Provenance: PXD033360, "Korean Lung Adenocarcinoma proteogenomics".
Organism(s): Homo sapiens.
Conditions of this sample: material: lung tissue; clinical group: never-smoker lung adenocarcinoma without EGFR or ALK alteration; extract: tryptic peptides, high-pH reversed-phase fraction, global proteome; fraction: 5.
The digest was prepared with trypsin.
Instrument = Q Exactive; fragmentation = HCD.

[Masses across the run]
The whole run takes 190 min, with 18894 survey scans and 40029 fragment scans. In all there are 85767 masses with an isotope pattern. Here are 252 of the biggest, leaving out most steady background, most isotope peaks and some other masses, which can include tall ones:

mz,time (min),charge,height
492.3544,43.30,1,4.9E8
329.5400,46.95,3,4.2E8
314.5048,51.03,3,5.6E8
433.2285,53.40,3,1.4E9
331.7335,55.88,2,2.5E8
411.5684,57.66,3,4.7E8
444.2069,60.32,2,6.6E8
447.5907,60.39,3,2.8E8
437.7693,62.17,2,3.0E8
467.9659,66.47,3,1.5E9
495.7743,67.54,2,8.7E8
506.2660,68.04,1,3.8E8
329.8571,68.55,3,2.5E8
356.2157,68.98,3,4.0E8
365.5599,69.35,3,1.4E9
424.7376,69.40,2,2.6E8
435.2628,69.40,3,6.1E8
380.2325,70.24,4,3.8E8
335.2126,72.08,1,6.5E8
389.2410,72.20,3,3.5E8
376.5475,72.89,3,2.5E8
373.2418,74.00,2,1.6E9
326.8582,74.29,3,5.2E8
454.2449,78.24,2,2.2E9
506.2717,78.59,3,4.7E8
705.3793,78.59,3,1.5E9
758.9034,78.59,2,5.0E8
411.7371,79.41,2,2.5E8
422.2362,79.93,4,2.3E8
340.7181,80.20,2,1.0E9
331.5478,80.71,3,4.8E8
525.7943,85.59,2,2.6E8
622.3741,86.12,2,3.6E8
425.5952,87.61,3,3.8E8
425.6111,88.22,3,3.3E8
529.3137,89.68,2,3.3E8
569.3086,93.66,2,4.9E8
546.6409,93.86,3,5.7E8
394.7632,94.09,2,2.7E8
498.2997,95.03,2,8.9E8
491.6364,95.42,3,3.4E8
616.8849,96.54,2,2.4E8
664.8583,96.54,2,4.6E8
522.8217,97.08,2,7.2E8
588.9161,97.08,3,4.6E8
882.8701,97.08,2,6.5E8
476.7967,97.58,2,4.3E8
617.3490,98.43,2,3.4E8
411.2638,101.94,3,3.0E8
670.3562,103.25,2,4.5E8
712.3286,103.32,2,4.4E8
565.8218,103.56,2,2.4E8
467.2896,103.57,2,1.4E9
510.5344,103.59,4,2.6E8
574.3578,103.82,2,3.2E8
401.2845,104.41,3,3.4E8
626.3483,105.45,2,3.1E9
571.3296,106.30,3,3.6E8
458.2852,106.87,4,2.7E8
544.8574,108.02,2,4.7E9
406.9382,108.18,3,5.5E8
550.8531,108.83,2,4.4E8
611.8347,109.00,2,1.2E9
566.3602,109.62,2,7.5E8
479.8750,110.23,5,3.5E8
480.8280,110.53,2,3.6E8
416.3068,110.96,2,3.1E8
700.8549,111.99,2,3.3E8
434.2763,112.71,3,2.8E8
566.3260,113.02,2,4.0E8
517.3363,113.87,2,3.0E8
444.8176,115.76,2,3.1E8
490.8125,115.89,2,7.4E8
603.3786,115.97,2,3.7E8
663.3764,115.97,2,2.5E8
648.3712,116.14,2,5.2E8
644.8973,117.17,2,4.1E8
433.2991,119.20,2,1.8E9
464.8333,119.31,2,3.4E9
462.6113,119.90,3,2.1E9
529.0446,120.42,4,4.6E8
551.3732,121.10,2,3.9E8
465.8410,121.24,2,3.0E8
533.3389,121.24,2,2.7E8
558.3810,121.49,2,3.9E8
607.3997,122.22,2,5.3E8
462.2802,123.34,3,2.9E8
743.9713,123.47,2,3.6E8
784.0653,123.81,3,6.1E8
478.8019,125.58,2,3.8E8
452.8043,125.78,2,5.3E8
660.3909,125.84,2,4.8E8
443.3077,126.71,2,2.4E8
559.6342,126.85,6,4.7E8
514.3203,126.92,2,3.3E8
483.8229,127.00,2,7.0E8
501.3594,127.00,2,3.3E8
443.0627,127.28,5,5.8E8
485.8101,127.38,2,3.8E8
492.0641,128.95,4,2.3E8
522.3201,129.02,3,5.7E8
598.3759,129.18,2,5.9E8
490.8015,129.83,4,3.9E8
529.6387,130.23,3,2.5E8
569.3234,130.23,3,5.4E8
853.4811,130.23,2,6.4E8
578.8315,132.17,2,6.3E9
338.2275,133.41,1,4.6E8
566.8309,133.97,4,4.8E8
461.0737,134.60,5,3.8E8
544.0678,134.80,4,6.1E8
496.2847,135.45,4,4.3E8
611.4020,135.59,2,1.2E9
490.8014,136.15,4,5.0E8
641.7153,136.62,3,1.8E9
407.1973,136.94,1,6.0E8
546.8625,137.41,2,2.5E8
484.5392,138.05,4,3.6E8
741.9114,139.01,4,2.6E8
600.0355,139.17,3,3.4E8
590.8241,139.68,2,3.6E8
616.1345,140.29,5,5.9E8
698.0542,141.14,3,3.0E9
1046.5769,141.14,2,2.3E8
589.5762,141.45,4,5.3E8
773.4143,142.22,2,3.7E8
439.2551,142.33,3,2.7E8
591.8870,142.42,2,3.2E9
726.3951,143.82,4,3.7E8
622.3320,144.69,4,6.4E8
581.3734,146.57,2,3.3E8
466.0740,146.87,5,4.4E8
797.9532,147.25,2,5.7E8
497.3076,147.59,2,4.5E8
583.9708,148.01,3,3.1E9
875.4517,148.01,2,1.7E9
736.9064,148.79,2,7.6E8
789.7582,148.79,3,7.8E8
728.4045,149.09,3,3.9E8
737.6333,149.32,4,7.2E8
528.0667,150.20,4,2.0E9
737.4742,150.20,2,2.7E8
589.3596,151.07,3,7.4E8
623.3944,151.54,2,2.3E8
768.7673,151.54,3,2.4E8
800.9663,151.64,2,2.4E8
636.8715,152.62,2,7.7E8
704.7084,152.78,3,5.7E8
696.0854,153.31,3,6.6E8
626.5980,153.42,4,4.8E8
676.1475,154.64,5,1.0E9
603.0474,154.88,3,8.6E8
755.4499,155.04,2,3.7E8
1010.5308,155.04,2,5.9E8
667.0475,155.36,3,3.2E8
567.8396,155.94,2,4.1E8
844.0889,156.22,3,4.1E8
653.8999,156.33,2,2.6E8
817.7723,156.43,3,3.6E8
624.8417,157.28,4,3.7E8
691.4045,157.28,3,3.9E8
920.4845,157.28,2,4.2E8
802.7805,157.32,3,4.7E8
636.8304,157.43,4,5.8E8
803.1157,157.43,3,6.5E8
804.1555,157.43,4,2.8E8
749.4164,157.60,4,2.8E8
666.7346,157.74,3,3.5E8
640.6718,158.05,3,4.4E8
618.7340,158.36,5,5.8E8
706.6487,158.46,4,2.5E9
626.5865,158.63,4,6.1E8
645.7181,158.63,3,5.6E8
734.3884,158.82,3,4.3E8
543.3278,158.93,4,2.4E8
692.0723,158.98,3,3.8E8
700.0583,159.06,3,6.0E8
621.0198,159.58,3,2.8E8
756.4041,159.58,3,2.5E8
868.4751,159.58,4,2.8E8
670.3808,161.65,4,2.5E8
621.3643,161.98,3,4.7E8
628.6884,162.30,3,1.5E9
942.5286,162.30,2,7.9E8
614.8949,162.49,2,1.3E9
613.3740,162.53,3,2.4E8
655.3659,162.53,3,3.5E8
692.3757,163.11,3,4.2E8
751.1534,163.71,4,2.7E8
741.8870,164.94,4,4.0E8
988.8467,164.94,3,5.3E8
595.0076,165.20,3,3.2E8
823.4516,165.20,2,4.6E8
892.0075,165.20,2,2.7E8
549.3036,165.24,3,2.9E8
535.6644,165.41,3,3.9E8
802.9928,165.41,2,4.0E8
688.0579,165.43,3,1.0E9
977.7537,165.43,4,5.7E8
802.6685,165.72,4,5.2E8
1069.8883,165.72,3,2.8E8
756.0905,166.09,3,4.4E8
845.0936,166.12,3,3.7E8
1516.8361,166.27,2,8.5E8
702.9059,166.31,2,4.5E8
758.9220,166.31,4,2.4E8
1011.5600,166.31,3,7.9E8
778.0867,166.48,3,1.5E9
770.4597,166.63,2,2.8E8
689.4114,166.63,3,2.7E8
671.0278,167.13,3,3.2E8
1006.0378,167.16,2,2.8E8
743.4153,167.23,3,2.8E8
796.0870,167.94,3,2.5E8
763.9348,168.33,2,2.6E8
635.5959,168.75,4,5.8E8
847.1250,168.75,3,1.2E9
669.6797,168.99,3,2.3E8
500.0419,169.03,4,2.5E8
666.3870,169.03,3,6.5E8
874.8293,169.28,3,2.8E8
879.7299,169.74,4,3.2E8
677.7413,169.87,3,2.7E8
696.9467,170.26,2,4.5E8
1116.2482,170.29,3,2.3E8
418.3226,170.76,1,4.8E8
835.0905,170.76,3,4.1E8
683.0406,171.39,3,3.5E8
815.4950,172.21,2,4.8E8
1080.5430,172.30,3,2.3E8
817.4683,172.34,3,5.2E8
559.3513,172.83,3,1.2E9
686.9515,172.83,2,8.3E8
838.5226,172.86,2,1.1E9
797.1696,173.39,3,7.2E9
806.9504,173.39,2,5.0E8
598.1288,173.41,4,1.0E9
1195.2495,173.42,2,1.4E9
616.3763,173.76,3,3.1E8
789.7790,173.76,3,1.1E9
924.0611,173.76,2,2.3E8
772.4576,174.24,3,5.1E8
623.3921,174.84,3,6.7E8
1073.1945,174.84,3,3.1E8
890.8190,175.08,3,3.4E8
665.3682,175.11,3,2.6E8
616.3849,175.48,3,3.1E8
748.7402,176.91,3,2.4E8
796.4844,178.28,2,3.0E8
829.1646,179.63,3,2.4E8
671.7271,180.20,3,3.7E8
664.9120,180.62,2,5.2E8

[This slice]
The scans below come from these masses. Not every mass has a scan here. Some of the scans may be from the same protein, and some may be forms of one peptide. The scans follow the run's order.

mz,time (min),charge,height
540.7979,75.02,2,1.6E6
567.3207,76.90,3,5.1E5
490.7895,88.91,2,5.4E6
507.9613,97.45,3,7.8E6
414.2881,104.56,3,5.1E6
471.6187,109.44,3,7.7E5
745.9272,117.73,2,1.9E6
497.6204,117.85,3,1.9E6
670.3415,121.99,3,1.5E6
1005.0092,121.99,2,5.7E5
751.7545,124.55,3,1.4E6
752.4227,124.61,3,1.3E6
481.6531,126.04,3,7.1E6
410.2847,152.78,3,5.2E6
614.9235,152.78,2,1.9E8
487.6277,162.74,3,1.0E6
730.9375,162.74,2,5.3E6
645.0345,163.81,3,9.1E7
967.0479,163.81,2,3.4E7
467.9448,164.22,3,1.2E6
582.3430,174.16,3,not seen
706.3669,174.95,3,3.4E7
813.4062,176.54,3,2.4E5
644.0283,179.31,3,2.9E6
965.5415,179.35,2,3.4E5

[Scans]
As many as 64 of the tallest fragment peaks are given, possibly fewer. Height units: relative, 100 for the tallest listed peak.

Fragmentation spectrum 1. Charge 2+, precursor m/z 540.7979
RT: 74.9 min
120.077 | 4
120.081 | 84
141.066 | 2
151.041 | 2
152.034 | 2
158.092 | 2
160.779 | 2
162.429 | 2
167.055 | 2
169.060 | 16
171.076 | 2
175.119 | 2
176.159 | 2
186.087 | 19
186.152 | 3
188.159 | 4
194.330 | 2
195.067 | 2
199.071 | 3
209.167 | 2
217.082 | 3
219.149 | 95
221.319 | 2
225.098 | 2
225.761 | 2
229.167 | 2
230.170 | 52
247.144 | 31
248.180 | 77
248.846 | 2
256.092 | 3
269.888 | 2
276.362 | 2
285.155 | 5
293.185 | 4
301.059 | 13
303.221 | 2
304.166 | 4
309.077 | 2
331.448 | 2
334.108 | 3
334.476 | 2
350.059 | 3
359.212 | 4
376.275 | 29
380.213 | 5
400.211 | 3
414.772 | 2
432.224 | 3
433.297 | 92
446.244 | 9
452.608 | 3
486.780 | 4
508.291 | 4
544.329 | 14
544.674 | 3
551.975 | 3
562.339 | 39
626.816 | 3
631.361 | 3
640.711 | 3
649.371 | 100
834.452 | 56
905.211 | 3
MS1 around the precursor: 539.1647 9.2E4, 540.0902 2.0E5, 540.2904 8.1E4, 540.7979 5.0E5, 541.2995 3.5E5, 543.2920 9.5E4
Fragment ions: y4 = 649.371, a2 = 219.149, y2 = 433.297, imm. F = 120.081, y6 = 834.452, intact tag = 230.170, y3 = 562.339, b2 = 247.144, y1 = 376.275, int GQ = 186.087, y3-H2O = 544.329, int VGQ = 285.155, y5-H2O++ = 380.213, b3 = 304.166, y4-H2O = 631.361, b4 = 432.224, int SE = 217.082, int SE-H2O = 199.071, int GQ-CO = 158.092
Call: FVGQSEGK[TMT6plex]
Conf.: 99%
Other contenders: none

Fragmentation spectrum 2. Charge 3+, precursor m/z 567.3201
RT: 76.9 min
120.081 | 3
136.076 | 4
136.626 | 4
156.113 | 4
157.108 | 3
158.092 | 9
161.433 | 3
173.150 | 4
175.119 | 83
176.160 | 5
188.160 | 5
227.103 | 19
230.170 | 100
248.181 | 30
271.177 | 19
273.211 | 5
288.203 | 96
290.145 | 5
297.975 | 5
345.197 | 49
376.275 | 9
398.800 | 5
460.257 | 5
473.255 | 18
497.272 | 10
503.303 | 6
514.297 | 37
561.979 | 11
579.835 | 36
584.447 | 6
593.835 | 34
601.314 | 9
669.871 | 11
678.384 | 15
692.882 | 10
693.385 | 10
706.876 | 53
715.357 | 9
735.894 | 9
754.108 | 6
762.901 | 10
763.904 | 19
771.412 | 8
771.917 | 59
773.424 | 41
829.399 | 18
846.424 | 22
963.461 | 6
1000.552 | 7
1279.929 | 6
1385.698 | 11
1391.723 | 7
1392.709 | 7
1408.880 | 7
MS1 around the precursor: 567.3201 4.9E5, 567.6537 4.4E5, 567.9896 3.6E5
Fragment ions: intact tag = 230.170, y2 = 288.203, y1 = 175.119, b8++ = 706.876, b1 = 345.197, y4 = 514.297, b6++ = 593.835, y2-NH3 = 271.177, int PE = 227.103, b5 = 829.399, b2 = 473.255, y9++ = 678.384, y9-NH3++ = 669.871, y4-NH3 = 497.272, b4 = 715.357, b3 = 601.314, y1-NH3 = 158.092, y1-H2O = 157.108
Call: [TMT6plex]-DQQNNK[TMT6plex]PEIR
Conf.: 99%
Other contenders: none

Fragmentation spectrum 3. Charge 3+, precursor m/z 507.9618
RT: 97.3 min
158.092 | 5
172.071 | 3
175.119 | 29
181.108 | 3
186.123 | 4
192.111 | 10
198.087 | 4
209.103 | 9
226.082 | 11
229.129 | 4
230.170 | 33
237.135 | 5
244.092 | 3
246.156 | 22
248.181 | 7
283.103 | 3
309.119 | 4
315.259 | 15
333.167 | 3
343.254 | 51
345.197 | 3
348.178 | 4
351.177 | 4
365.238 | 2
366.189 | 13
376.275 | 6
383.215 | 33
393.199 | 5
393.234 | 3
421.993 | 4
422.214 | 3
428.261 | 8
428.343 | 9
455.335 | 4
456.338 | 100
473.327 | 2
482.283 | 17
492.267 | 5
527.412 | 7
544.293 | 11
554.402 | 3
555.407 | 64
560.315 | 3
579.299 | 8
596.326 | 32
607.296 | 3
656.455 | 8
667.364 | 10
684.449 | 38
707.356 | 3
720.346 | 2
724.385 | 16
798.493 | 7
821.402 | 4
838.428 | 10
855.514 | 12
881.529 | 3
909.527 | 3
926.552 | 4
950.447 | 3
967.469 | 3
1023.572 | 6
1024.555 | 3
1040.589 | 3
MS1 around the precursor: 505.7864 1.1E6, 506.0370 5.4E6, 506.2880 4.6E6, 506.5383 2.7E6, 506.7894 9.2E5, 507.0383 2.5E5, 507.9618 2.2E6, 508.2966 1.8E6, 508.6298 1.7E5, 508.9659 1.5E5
Fragment ions: b2 = 456.338, b3 = 555.407, b1 = 343.254, b4 = 684.449, intact tag = 230.170, y3 = 383.215, y5 = 596.326, y1 = 175.119, y2 = 246.156, y4 = 482.283, y7 = 724.385, a1 = 315.259, y3-NH3 = 366.189, b6 = 855.514, int EN-H2O = 226.082, y3++ = 192.111, y8 = 838.428, y6 = 667.364, a2 = 428.343, int HA = 209.103, y5-NH3 = 579.299, a4 = 656.455, a3 = 527.412, b5 = 798.493, b8-NH3 = 1023.572, int VH = 237.135, y1-NH3 = 158.092, y2-NH3 = 229.129, b7 = 926.552, y8-NH3 = 821.402, int NVH = 351.177, b7-NH3 = 909.527, y9-NH3 = 950.447, int NG = 172.071, y7-NH3 = 707.356, y9 = 967.469, b8 = 1040.589, int ANVH = 422.214, int EN = 244.092, int HA-CO = 181.108
Call: [TMT6plex]-LLVENGANVHAR
Conf.: 99%
Other contenders: none

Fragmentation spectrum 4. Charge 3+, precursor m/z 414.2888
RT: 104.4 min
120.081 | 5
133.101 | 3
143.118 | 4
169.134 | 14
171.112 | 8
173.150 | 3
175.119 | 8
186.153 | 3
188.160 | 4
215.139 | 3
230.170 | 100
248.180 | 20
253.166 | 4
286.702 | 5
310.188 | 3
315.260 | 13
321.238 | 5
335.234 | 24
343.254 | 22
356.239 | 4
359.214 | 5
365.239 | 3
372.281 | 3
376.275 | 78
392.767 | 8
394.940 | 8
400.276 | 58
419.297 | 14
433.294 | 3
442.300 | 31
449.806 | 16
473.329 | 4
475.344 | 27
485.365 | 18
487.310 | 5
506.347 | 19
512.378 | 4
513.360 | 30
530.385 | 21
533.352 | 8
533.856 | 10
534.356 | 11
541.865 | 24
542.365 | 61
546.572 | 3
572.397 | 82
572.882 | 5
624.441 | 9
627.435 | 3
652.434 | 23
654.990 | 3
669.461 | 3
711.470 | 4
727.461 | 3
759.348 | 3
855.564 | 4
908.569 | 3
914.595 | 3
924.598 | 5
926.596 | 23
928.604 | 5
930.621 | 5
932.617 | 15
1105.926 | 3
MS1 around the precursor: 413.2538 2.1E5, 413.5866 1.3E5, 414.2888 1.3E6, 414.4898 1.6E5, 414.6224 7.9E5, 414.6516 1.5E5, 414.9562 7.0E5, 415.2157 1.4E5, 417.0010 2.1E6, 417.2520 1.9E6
Fragment ions: intact tag = 230.170, y3 = 572.397, y1 = 376.275, b2 = 400.276, b3 = 513.360, y2 = 475.344, b4++ = 335.234, b4-NH3 = 652.434, b1 = 343.254, a3 = 485.365, y6++ = 449.806, a1 = 315.260, int GL = 171.112, y3++ = 286.702, y4-NH3++ = 356.239, int GL-CO = 143.118, y4-NH3 = 711.470, b6++ = 433.294, b4 = 669.461, a2 = 372.281
Call: [TMT6plex]-LGLRPVK[TMT6plex]
Conf.: 98%
Other contenders: none

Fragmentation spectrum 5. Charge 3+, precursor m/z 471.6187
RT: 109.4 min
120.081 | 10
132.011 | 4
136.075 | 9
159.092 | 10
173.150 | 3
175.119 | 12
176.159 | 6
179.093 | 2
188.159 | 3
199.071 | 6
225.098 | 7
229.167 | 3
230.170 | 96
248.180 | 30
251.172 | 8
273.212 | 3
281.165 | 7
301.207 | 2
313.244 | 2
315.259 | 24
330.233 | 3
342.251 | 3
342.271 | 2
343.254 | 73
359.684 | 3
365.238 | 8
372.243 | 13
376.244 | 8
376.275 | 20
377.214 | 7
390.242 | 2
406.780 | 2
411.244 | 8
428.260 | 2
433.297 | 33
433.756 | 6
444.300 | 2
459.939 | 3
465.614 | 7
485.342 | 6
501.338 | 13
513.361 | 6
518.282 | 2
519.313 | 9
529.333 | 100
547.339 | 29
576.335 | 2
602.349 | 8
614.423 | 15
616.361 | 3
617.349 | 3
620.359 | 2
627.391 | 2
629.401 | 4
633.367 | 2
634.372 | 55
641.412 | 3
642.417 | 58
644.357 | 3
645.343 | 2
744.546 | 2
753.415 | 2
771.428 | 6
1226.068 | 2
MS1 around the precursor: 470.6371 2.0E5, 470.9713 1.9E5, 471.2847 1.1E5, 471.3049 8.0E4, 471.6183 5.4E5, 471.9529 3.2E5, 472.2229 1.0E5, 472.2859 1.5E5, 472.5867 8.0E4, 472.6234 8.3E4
Fragment ions: b2 = 529.333, intact tag = 230.170, b1 = 343.254, b3 = 642.417, y4 = 634.372, y2 = 433.297, y3 = 547.339, a1 = 315.259, y1 = 376.275, a3 = 614.423, a2 = 501.338, imm. W = 159.092, y5-H2O++ = 377.214, precursor-H2O+++ = 465.614, int HS = 225.098, b5++ = 433.756, y5 = 771.428, y4-NH3 = 617.349, y4-H2O = 616.361, b4++ = 390.242, y5-H2O = 753.415
Call: [TMT6plex]-IWLHSNGK[TMT6plex]
Conf.: 99%
Other contenders: none

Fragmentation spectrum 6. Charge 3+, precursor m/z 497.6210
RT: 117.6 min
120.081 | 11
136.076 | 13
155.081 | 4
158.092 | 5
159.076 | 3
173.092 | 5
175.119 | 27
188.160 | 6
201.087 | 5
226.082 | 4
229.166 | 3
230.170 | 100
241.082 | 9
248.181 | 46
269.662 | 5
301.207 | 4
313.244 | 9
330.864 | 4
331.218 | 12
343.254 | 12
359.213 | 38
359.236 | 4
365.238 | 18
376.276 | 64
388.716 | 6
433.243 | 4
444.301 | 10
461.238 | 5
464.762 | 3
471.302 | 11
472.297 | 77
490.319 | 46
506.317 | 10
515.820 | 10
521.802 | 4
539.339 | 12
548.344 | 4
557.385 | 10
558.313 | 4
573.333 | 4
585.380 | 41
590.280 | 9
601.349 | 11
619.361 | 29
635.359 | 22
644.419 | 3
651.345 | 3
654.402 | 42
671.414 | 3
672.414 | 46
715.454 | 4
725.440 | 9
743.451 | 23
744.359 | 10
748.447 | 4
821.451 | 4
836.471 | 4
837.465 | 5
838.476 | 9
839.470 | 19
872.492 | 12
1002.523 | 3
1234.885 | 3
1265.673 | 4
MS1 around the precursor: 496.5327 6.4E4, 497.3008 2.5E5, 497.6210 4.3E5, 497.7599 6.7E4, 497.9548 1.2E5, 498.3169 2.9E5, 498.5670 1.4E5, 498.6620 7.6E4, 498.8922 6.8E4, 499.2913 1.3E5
Fragment ions: intact tag = 230.170, b2 = 472.297, y1 = 376.276, y2 = 490.319, b4 = 672.414, b4-H2O = 654.402, b3 = 585.380, b1 = 359.213, y3 = 619.361, b5 = 743.451, a1 = 331.218, b6 = 872.492, y3-H2O = 601.349, a2 = 444.301, a3 = 557.385, b5-H2O = 725.440, int AE-CO = 173.092, int AE = 201.087, a5 = 715.454, y8-NH3++ = 558.313, y7-NH3 = 1002.523, int SA = 159.076, a4 = 644.419
Call: [TMT6plex]-ELLSAEENK[TMT6plex]
Conf.: 99%
Other contenders: none

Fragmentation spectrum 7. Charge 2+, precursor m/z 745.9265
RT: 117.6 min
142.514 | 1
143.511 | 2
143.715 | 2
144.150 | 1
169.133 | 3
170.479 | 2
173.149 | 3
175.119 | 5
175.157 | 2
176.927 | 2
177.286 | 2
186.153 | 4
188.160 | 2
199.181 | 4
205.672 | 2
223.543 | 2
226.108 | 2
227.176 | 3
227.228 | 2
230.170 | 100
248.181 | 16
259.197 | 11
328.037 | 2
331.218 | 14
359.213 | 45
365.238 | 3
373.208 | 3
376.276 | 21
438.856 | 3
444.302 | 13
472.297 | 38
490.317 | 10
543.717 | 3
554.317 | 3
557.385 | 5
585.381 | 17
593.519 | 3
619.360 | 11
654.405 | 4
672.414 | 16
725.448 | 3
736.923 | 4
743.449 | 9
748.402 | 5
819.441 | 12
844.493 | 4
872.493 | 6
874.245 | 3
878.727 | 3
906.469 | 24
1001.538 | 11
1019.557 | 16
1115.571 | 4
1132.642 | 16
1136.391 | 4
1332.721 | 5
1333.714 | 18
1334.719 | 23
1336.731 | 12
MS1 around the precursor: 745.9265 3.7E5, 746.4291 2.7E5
Same neutral mass as scan 6, in a different charge state and at about the same time. Shared peaks include that scan's b2, b3, b4, b5, b6, y1, y2 and y3.
Fragment ions: intact tag = 230.170, b1 = 359.213, b2 = 472.297, y6 = 906.469, y1 = 376.276, b3 = 585.381, y7 = 1019.557, b4 = 672.414, y8 = 1132.642, a1 = 331.218, a2 = 444.302, y5 = 819.441, b7 = 1001.538, y3 = 619.360, y2 = 490.317, b5 = 743.449, b6 = 872.493, y4 = 748.402, a3 = 557.385, b8 = 1115.571, int LL-CO = 199.181, precursor-H2O++ = 736.923, a6 = 844.493, b4-H2O = 654.405, int LL = 227.176
Call: [TMT6plex]-ELLSAEENK[TMT6plex]
Conf.: 99%
Other contenders: none

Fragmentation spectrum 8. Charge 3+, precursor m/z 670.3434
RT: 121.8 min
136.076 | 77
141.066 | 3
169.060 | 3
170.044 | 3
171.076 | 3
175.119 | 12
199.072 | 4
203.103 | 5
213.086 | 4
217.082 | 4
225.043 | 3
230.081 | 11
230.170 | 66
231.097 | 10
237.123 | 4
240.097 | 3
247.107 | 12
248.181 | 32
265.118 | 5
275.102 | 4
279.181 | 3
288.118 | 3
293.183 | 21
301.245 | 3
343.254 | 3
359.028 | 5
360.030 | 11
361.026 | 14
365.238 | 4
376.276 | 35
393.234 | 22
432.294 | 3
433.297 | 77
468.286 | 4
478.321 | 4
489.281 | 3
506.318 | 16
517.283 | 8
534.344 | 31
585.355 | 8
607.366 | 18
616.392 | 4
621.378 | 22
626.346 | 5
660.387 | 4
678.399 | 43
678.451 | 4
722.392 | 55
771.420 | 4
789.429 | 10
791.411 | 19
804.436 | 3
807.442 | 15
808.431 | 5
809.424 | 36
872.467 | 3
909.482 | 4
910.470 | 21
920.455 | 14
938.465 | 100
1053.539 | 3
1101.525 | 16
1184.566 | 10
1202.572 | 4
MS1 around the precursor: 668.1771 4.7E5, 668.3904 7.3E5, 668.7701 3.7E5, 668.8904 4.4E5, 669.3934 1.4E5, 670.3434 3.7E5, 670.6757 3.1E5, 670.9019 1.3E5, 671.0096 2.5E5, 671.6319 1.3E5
Fragment ions: b6 = 938.465, y2 = 433.297, imm. Y = 136.076, intact tag = 230.170, b4 = 722.392, y5 = 678.399, b5 = 809.424, y1 = 376.276, y3 = 534.344, y4 = 621.378, b1 = 393.234, a6 = 910.470, b5-H2O = 791.411, b3 = 607.366, b2 = 506.318, b7 = 1101.525, y6 = 807.442, b6-H2O = 920.455, int YT-H2O = 247.107, y6-H2O = 789.429, b8-H2O = 1184.566, int TE = 231.097, int TE-CO = 203.103, int YT = 265.118, int TD-H2O = 199.072, int TE-H2O = 213.086, int YT-CO = 237.123, a1 = 365.238, int TD = 217.082, b8 = 1202.572, y5-H2O = 660.387, a2 = 478.321, y8-H2O = 1053.539, int TEG = 288.118
Call: [TMT6plex]-YLTDSEYTEGSTGK[TMT6plex]
Conf.: 99%
Other contenders: none

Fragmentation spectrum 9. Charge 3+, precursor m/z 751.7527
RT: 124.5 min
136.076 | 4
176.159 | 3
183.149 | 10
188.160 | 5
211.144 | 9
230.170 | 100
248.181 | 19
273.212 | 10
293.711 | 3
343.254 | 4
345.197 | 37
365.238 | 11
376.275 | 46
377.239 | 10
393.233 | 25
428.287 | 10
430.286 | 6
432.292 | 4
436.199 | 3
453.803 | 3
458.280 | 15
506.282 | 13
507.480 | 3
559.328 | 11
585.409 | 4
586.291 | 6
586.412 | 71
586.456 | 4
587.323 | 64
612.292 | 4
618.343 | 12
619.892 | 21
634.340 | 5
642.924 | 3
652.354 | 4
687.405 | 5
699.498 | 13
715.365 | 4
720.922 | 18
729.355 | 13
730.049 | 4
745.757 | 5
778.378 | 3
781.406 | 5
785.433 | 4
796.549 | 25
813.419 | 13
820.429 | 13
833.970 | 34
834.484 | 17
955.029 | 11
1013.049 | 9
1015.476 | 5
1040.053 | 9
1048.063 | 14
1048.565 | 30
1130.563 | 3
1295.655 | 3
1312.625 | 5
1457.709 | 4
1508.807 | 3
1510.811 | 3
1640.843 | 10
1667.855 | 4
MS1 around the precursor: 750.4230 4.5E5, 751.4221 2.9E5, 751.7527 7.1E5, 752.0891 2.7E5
Fragment ions: intact tag = 230.170, y3 = 586.412, b3 = 587.323, y1 = 376.275, b1 = 345.197, y13++ = 833.970, y5 = 796.549, y9++ = 619.892, y11++ = 720.922, b2 = 458.280, b5 = 813.419, b11++ = 729.355, y4 = 699.498, a3 = 559.328, y15++ = 955.029, int PL-CO = 183.149, int PL = 211.144, a2 = 430.286, b8++ = 586.291, b7 = 1015.476, b10-NH3 = 1312.625, precursor-H2O+++ = 745.757, b11 = 1457.709, b13 = 1667.855, y3++ = 293.711
Call: [TMT6plex]-DLEPESDRSAQPLPLK[TMT6plex]
Conf.: 99%
Other contenders: none

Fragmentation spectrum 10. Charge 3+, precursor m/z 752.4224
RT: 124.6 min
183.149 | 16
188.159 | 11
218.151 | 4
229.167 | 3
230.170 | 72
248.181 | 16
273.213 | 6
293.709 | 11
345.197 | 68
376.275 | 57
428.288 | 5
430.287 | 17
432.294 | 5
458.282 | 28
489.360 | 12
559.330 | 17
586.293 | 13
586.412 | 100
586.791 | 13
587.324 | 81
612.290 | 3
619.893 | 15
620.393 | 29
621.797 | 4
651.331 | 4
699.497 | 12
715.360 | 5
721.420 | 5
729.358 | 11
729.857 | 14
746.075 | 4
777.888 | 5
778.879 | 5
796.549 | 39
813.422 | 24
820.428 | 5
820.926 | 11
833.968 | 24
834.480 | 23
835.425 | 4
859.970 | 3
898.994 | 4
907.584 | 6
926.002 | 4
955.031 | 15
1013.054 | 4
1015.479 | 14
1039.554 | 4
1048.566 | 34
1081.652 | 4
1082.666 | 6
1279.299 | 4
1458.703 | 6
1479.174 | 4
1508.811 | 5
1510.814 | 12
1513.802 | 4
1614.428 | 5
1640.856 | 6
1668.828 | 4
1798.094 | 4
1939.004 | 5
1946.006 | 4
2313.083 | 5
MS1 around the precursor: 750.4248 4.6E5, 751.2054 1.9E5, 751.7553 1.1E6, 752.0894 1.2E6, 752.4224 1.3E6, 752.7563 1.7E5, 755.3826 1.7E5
Fragment ions: y3 = 586.412, b3 = 587.324, intact tag = 230.170, b1 = 345.197, y1 = 376.275, y5 = 796.549, y9++ iso1 = 620.393, b2 = 458.282, y13++ = 833.968, b5 = 813.422, a2 = 430.287, a3 = 559.330, y9++ = 619.893, y15++ = 955.031, b11++ iso1 = 729.857, b7 = 1015.479, b8++ = 586.293, b8++ iso1 = 586.791, y4 = 699.497, y2 = 489.360, y3++ = 293.709, b11++ = 729.358, y6-NH3 = 907.584, b12++ = 777.888, precursor-NH3+++ = 746.075
Call: [TMT6plex]-DLEPESDRSAQPLPLK[TMT6plex] with an M+2 precursor
Conf.: 99%
Other contenders: none

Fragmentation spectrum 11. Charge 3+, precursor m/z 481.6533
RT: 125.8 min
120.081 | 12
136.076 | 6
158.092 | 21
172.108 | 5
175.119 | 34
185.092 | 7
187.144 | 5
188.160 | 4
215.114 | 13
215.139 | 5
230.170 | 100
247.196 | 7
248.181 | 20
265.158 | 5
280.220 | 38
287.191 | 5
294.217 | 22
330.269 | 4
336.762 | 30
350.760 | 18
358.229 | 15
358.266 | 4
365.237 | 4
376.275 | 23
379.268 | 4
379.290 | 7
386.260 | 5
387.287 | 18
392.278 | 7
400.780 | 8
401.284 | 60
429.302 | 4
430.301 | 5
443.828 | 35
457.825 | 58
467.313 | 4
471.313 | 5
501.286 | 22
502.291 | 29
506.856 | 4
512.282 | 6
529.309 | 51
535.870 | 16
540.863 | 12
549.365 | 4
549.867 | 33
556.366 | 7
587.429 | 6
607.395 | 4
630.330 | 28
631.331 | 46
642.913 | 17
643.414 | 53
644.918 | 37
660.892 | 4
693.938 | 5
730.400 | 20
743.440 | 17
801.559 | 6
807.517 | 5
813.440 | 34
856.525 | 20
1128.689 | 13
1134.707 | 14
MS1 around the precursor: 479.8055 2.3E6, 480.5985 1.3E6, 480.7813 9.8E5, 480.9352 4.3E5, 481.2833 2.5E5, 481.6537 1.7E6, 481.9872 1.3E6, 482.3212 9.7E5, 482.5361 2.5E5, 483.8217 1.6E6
Fragment ions: intact tag = 230.170, b3++ = 401.284, b4++ = 457.825, y5 = 529.309, y1 = 175.119, b6++ = 549.867, b1++ = 294.217, y1-NH3 = 158.092, y8 = 856.525, b2++ = 350.760, y7 = 743.440, y2-NH3 = 215.114, b6-H2O++ = 540.863, b3-H2O++ = 392.278, b3 = 801.559, y5-NH3 = 512.282, b1 = 587.429, y5++ = 265.158
Call: [TMT6plex]-K[TMT6plex]ITLPSIGR
Conf.: 99%
Other contenders: none

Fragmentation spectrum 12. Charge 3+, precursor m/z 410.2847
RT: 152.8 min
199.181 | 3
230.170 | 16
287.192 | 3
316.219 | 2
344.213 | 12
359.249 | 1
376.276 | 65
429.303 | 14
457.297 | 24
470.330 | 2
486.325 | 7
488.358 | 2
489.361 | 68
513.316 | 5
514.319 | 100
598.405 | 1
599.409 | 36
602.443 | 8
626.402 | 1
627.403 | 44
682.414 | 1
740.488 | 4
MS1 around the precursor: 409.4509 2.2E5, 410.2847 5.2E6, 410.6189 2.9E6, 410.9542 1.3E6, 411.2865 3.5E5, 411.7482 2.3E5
Fragment ions: b4 = 514.319, y2 = 489.361, y1 = 376.276, b5 = 627.403, a5 = 599.409, b3 = 457.297, intact tag = 230.170, a3 = 429.303, b2 = 344.213, y3 = 602.443, a4 = 486.325, b6 = 740.488, b1 = 287.192, a2 = 316.219, y1-NH3 = 359.249
Call: [TMT6plex]-GGLGLILK[TMT6plex]
Conf.: 99%
Other contenders: none

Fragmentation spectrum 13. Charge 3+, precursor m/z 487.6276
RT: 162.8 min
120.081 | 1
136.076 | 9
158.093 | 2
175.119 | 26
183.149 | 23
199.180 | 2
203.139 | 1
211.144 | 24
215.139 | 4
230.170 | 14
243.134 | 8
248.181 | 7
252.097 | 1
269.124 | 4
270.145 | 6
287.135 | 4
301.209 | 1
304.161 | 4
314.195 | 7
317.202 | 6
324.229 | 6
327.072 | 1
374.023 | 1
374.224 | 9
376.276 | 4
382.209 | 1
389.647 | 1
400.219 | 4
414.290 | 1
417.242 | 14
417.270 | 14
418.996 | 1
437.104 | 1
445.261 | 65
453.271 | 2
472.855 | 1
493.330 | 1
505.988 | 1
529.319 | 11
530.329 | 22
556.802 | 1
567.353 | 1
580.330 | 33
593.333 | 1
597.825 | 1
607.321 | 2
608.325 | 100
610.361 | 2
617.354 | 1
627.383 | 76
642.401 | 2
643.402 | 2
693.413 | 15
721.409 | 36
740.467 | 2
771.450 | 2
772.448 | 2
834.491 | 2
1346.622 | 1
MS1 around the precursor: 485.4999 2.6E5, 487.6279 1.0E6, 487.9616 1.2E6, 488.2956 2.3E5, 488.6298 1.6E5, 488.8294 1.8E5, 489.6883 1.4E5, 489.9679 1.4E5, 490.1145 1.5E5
Fragment ions: b4 = 608.325, y5 = 627.383, b3 = 445.261, b5 = 721.409, a4 = 580.330, y1 = 175.119, int IP = 211.144, int IP-CO = 183.149, y4 = 530.329, a5 = 693.413, intact tag = 230.170, y3 = 417.242, a3 = 417.270, imm. Y = 136.076, b2 = 374.224, int LE = 243.134, y5++ = 314.195, int LIP = 324.229, b1 = 317.202, int LE-CO = 215.139, y2-NH3 = 287.135, y3-NH3 = 400.219, y2 = 304.161, y1-NH3 = 158.093, int PLLE = 453.271, y6 = 740.467, y5-NH3 = 610.361, b6 = 834.491
Call: [TMT6plex]-SGAYLIPLLER
Conf.: 99%
Other contenders: none

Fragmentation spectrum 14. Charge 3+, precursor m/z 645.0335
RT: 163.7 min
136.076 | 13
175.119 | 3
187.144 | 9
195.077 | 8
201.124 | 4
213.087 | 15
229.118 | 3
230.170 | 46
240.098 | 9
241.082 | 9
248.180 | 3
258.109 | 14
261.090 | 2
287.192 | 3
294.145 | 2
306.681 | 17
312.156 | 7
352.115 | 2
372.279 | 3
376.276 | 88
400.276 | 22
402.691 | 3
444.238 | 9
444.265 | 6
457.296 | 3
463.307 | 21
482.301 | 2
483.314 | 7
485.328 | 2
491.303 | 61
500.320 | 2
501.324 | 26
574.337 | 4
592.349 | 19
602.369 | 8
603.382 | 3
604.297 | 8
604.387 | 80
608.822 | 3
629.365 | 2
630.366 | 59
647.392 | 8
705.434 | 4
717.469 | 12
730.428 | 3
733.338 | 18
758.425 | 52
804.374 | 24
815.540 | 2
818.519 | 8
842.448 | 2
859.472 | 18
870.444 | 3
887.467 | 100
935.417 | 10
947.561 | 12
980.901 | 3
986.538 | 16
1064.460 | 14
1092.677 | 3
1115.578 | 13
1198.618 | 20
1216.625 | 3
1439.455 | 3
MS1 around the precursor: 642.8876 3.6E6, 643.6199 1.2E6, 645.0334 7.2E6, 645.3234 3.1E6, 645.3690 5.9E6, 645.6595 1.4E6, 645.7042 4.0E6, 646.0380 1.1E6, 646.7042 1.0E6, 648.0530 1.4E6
Fragment ions: b6 = 887.467, y1 = 376.276, y3 = 604.387, y2 = 491.303, b4 = 630.366, b5 = 758.425, intact tag = 230.170, b3 = 501.324, b2 = 400.276, b9-H2O = 1198.618, a6 = 859.472, b7 = 986.538, int EQ = 258.109, b8 = 1115.578, y4 = 717.469, y6 = 947.561, int EQ-H2O = 240.098, y5 = 818.519, a4 = 602.369, b3-H2O = 483.314, int EV-CO = 201.124, int EV = 229.118, b6-NH3 = 870.444, b9 = 1216.625, a5 = 730.428, a2 = 372.279, b1 = 287.192
Call: [TMT6plex]-GLTEQEVETILDK[TMT6plex]
Conf.: 99%
Other contenders: none

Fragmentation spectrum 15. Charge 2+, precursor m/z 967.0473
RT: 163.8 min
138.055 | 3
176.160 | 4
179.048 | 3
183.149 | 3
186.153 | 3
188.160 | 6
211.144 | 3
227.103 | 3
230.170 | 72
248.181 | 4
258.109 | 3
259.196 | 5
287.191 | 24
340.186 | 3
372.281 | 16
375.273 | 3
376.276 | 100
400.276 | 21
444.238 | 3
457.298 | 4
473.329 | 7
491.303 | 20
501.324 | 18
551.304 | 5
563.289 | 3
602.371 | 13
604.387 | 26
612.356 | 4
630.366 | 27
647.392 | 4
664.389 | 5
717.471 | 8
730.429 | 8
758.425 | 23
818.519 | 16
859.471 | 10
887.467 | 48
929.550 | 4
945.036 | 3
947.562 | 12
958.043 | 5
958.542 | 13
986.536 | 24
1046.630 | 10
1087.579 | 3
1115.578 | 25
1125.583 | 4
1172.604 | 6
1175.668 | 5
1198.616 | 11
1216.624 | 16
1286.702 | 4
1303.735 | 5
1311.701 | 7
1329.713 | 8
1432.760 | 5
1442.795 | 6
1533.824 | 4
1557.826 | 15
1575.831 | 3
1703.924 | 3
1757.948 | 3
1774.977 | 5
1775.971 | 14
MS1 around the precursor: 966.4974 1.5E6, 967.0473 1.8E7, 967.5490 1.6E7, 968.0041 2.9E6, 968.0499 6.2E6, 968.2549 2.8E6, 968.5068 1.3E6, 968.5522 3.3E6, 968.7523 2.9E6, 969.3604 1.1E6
Same neutral mass as scan 14, at another charge and at about the same time. The peaks in common include that scan's b8, b9, y1, y2, y3, y4, y5 and y6.
Fragment ions: y1 = 376.276, intact tag = 230.170, b6 = 887.467, b4 = 630.366, y3 = 604.387, b8 = 1115.578, b1 = 287.191, b7 = 986.536, b5 = 758.425, b2 = 400.276, y2 = 491.303, b3 = 501.324, a2 = 372.281, b9 = 1216.624, y5 = 818.519, b12 = 1557.826, precursor-NH3++ = 958.542, a4 = 602.371, y6 = 947.562, b9-H2O = 1198.616, a6 = 859.471, y7 = 1046.630, y4 = 717.471, b10 = 1329.713, a5 = 730.429, b10-H2O = 1311.701, a3 = 473.329, b11 = 1442.795, precursor-H2O++ = 958.043, y9 = 1303.735, y8 = 1175.668, a1 = 259.196, y9-NH3 = 1286.702, y6-H2O = 929.550, b4-H2O = 612.356, y11 = 1533.824, a8 = 1087.579, int EQ = 258.109
Call: [TMT6plex]-GLTEQEVETILDK[TMT6plex]
Conf.: 99%
Other contenders: none

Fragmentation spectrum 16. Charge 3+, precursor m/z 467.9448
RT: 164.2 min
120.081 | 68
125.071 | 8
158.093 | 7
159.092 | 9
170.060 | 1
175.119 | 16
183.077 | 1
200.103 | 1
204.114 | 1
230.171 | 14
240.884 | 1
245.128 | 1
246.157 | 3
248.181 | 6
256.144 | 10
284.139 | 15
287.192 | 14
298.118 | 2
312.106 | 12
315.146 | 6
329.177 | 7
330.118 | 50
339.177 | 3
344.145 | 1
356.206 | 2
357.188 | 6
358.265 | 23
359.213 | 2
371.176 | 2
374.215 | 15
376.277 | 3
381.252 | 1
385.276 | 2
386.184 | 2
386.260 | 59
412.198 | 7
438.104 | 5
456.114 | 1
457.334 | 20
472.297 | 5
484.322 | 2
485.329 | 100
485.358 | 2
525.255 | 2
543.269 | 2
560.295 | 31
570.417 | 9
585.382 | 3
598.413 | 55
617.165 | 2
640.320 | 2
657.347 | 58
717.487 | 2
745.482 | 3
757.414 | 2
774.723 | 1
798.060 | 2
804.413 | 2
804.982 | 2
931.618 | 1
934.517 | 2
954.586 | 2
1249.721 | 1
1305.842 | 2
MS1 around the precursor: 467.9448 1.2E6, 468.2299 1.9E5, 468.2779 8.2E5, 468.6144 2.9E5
Fragment ions: b3 = 485.329, imm. F = 120.081, b2 = 386.260, y5 = 657.347, b4 = 598.413, y4 = 560.295, a2 = 358.265, a3 = 457.334, y1 = 175.119, int PW = 284.139, y3 = 374.215, b1 = 287.192, intact tag = 230.171, int PW-CO = 256.144, a4 = 570.417, imm. W = 159.092, y1-NH3 = 158.093, int PWQ = 412.198, y5++ = 329.177, y3-NH3 = 357.188, int WQ = 315.146, y2 = 246.157, b5 = 745.482, y5-NH3 = 640.320, y3-H2O = 356.206, y6 = 804.413, y4-NH3 = 543.269, a5 = 717.487, int WQA = 386.184, int FP = 245.128, int QA = 200.103
Call: [TMT6plex]-GVVLFPWQAR
Conf.: 99%
Other contenders: none

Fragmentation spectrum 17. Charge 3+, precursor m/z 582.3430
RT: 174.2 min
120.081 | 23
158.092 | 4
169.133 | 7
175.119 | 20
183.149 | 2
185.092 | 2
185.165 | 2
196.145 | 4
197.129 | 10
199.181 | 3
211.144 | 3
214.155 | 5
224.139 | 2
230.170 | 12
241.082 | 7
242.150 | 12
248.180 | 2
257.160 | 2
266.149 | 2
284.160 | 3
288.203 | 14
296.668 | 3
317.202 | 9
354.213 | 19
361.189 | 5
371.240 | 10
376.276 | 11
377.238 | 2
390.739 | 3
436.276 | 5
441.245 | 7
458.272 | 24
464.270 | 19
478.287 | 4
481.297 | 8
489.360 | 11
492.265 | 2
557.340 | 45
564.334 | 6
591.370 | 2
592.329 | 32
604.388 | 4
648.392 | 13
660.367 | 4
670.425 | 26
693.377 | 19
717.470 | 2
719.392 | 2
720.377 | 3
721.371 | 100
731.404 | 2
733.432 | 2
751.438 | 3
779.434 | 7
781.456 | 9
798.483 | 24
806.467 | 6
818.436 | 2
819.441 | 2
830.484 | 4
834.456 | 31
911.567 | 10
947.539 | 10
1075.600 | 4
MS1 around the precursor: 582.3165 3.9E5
Fragment ions: b4 = 721.371, y5 = 557.340, b3 = 592.329, b5 = 834.456, y6 = 670.425, y7 = 798.483, y4 = 458.272, imm. F = 120.081, y1 = 175.119, b2 = 464.270, a4 = 693.377, y3-NH3 = 354.213, intact tag = 230.170, int LQ = 242.150, y8 = 911.567, y3 = 371.240, b6 = 947.539, int PV = 197.129, b1 = 317.202, y7-NH3 = 781.456, int PV-CO = 169.133, y4-NH3 = 441.245, a3 = 564.334, int LQ-CO = 214.155, a2 = 436.276, b7 = 1075.600, y1-NH3 = 158.092, int VSP = 284.160, y7-H2O++ = 390.739, int SP = 185.092, int VSP-H2O = 266.149, y2-NH3 = 257.160
Call: [TMT6plex]-SFQEILQIVSPVR
Conf.: 99%
Other contenders: none

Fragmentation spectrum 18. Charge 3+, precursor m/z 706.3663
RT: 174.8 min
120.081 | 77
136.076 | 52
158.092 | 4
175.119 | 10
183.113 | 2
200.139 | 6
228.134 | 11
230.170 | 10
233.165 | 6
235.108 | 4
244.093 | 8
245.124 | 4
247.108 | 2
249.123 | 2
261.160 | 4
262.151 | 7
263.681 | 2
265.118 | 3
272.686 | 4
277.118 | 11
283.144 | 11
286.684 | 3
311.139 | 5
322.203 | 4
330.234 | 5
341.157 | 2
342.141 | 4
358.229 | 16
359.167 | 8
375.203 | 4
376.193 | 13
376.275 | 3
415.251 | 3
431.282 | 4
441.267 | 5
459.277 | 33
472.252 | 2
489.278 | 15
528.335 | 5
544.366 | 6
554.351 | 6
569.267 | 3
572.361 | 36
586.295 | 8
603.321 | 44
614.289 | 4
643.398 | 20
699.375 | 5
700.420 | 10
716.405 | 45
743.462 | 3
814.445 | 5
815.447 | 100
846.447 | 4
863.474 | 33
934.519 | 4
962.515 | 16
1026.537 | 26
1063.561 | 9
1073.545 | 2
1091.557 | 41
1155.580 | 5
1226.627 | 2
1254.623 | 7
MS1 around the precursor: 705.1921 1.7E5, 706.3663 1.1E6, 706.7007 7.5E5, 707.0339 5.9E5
Fragment ions: b6 = 815.447, imm. F = 120.081, imm. Y = 136.076, y6 = 716.405, y5 = 603.321, b8 = 1091.557, b3 = 572.361, b2 = 459.277, y7 = 863.474, y8 = 1026.537, b4 = 643.398, b1 = 358.229, b7 = 962.515, y4 = 489.278, y3 = 376.193, int FE = 277.118, int YF-CO = 283.144, int LN = 228.134, intact tag = 230.170, b5 = 700.420, y1 = 175.119, a8 = 1063.561, int AGD = 244.093, y3-NH3 = 359.167, y5-NH3 = 586.295, b9 = 1254.623, y2 = 262.151, a3 = 544.366, b3-H2O = 554.351, int FL-CO = 233.165, int LN-CO = 200.139, y9 = 1155.580, int YF = 311.139, y6-NH3 = 699.375, a1 = 330.234, b2-H2O = 441.267, int FLN = 375.203, a7 = 934.519, y7-NH3 = 846.447, a2 = 431.282, y2-NH3 = 245.124, int FL = 261.160, y1-NH3 = 158.092, b8-H2O = 1073.545, int FE-CO = 249.123, a9 = 1226.627, y4-NH3 = 472.252
Call: [TMT6plex]-QTIAGDFEYFLNLNSR
Conf.: 99%
Other contenders: none

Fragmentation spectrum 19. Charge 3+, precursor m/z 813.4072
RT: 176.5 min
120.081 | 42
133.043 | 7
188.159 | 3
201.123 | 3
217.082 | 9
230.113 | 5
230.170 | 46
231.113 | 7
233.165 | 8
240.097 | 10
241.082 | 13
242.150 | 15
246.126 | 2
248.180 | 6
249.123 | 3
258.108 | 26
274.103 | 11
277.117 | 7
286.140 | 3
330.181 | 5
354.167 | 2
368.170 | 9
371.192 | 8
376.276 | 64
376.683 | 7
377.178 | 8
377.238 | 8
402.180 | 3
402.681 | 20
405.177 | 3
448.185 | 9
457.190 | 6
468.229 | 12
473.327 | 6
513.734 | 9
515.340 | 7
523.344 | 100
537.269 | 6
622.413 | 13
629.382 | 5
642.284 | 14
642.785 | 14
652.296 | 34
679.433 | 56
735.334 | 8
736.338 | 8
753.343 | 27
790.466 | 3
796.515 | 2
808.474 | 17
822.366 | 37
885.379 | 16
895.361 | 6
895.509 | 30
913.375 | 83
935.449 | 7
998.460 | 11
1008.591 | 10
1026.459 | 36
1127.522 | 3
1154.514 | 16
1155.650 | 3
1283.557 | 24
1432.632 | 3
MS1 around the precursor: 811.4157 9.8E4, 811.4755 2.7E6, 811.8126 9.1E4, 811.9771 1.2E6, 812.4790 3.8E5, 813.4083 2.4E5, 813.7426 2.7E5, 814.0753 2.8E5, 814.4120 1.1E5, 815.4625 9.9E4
Fragment ions: y2 = 523.344, b5 = 913.375, y1 = 376.276, y4 = 679.433, intact tag = 230.170, imm. F = 120.081, b6 = 1026.459, b3 = 652.296, y6 = 895.509, b4 = 753.343, int QE = 258.108, b8 = 1283.557, y5 = 808.474, a5 = 885.379, b7 = 1154.514, int LQ = 242.150, y3 = 622.413, int SEG = 274.103, a6 = 998.460, int QE-H2O = 240.097, y7 = 1008.591, int DT = 217.082, int LQE = 371.192, b1 = 377.238, b4-H2O = 735.334, imm. C(cam) = 133.043, int EF = 277.117, b2 = 537.269, b5-H2O = 895.361, int QE-CO = 230.113, int EF-CO = 249.123, y5-H2O = 790.466, int QEF = 405.177, int C[Carbamidomethyl]LQ = 402.180, int EGV = 286.140, y8 = 1155.650, int LS = 201.123
Call: [TMT6plex]-FC[Carbamidomethyl]DTC[Carbamidomethyl]LQEFLSEGVFK[TMT6plex]
Conf.: 99%
Other contenders: none

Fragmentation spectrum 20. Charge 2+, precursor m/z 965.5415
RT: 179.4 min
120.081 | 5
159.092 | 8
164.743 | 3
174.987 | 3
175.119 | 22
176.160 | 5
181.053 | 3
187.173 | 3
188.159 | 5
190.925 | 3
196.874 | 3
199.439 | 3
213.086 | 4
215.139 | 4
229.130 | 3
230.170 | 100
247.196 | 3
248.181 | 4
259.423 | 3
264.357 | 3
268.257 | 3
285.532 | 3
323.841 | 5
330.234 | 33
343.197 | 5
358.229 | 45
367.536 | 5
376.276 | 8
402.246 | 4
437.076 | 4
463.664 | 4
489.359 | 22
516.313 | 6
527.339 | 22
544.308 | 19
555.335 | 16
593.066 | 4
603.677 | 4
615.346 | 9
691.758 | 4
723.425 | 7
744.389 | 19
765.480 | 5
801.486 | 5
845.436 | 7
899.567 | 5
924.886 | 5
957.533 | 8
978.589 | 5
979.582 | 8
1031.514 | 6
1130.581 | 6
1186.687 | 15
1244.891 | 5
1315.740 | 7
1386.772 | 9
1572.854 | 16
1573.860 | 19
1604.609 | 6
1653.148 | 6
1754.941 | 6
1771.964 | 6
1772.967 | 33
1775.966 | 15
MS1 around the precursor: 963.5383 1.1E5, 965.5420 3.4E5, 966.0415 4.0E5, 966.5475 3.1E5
Fragment ions: intact tag = 230.170, b1 = 358.229, a1 = 330.234, y1 = 175.119, y14 iso1 = 1573.860, b2 = 544.308, b4 = 744.389, y14 = 1572.854, y11 = 1186.687, b3 = 615.346, y13 = 1386.772, imm. W = 159.092, b5 = 845.436, y12 = 1315.740, a2 = 516.313, b7 = 1130.581, b6 = 1031.514, y9 = 899.567, int TLAG = 343.197, y4 = 402.246, y2-NH3 = 229.130
Call: [TMT6plex]-QWAETWVLTLAGVAR
Conf.: 99%
Other contenders: none

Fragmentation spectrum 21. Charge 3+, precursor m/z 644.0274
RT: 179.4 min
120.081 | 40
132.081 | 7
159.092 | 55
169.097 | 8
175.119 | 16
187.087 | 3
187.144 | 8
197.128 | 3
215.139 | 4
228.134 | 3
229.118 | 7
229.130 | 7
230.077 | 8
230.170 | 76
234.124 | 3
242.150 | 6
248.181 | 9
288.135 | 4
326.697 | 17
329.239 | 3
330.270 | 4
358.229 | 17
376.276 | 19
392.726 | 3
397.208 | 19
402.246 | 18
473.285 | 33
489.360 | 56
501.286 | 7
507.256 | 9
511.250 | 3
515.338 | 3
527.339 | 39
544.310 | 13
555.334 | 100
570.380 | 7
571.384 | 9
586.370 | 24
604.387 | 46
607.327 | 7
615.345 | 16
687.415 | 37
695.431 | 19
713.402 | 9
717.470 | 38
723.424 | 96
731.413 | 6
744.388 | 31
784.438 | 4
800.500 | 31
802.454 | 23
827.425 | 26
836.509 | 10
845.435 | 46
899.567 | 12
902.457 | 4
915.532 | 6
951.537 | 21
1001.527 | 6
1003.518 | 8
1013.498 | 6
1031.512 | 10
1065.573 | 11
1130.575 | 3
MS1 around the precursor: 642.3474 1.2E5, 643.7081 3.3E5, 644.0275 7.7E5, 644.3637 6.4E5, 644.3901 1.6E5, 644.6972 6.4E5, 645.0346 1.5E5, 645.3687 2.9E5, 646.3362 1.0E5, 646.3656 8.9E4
Same neutral mass as scan 20, in a different charge state and at about the same time. Shared peaks include scan 20's b3, b4, b5, b6, b7, y1, y4 and y9.
Fragment ions: intact tag = 230.170, imm. W = 159.092, b5 = 845.435, y7 = 687.415, y5 = 473.285, b4 = 744.388, y8 = 800.500, b5-H2O = 827.425, y6 = 586.370, y4 = 402.246, b1 = 358.229, b3 = 615.345, y1 = 175.119, b2 = 544.310, y9 = 899.567, b6 = 1031.512, a6 = 1003.518, y2-NH3 = 229.130, b6-H2O = 1013.498, int LAG = 242.150, int AGV = 228.134, b7 = 1130.575
Call: [TMT6plex]-QWAETWVLTLAGVAR
Conf.: 99%
Other contenders: none

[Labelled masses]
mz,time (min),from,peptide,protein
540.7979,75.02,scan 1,FVGQSEGK[TMT6plex],SLTM
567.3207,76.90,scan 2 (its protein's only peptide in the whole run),[TMT6plex]-DQQNNK[TMT6plex]PEIR,CEP120 (rests on one peptide)
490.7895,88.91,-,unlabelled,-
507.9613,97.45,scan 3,[TMT6plex]-LLVENGANVHAR,TRPV2
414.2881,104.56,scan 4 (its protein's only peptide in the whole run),[TMT6plex]-LGLRPVK[TMT6plex],MRPL53 (rests on one peptide)
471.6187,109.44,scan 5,[TMT6plex]-IWLHSNGK[TMT6plex],VWA5A
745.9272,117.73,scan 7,[TMT6plex]-ELLSAEENK[TMT6plex],SLTM
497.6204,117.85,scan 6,[TMT6plex]-ELLSAEENK[TMT6plex],SLTM
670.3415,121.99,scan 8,[TMT6plex]-YLTDSEYTEGSTGK[TMT6plex],TRPV2
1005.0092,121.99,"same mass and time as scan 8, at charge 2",[TMT6plex]-YLTDSEYTEGSTGK[TMT6plex],TRPV2
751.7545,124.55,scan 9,[TMT6plex]-DLEPESDRSAQPLPLK[TMT6plex],ACIN1
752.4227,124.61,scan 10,[TMT6plex]-DLEPESDRSAQPLPLK[TMT6plex] with an M+2 precursor,ACIN1
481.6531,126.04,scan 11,[TMT6plex]-K[TMT6plex]ITLPSIGR,SEC23IP
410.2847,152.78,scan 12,[TMT6plex]-GGLGLILK[TMT6plex],PSMD10
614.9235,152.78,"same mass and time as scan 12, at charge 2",[TMT6plex]-GGLGLILK[TMT6plex],PSMD10
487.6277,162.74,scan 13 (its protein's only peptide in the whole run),[TMT6plex]-SGAYLIPLLER,DDX6 (rests on one peptide)
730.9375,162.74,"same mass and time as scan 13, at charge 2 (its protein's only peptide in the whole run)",[TMT6plex]-SGAYLIPLLER,DDX6 (rests on one peptide)
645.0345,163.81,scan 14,[TMT6plex]-GLTEQEVETILDK[TMT6plex],CUL3
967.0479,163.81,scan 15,[TMT6plex]-GLTEQEVETILDK[TMT6plex],CUL3
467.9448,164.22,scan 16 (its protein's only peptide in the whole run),[TMT6plex]-GVVLFPWQAR,POLDIP2 (rests on one peptide)
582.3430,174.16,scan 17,[TMT6plex]-SFQEILQIVSPVR,MON2
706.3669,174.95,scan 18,[TMT6plex]-QTIAGDFEYFLNLNSR,CUL3
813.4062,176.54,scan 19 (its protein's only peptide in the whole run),[TMT6plex]-FC[Carbamidomethyl]DTC[Carbamidomethyl]LQEFLSEGVFK[TMT6plex],TRAF4 (rests on one peptide)
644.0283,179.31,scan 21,[TMT6plex]-QWAETWVLTLAGVAR,MON2
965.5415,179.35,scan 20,[TMT6plex]-QWAETWVLTLAGVAR,MON2

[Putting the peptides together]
- Scans 1, 6 and 7: 2 peptides of SAFB-like transcription modulator (SLTM, Q9NWH9). These scans cover residues 141-149 and 796-803 of its 1034 residues.
- Scans 3 and 8: 2 peptides of Transient receptor potential cation channel subfamily V member 2 (TRPV2, Q9Y5S1). These scans cover residues 104-117 and 181-192 of its 764 residues.
- Scans 14, 15 and 18: 2 peptides of Cullin-3 (CUL3, Q13618). These scans cover residues 368-383 and 402-414 of its 768 residues.
- Scans 17, 20 and 21: 2 peptides of Protein MON2 homolog (MON2, Q7Z3U7). These scans cover residues 1110-1124 and 1168-1180 of its 1717 residues.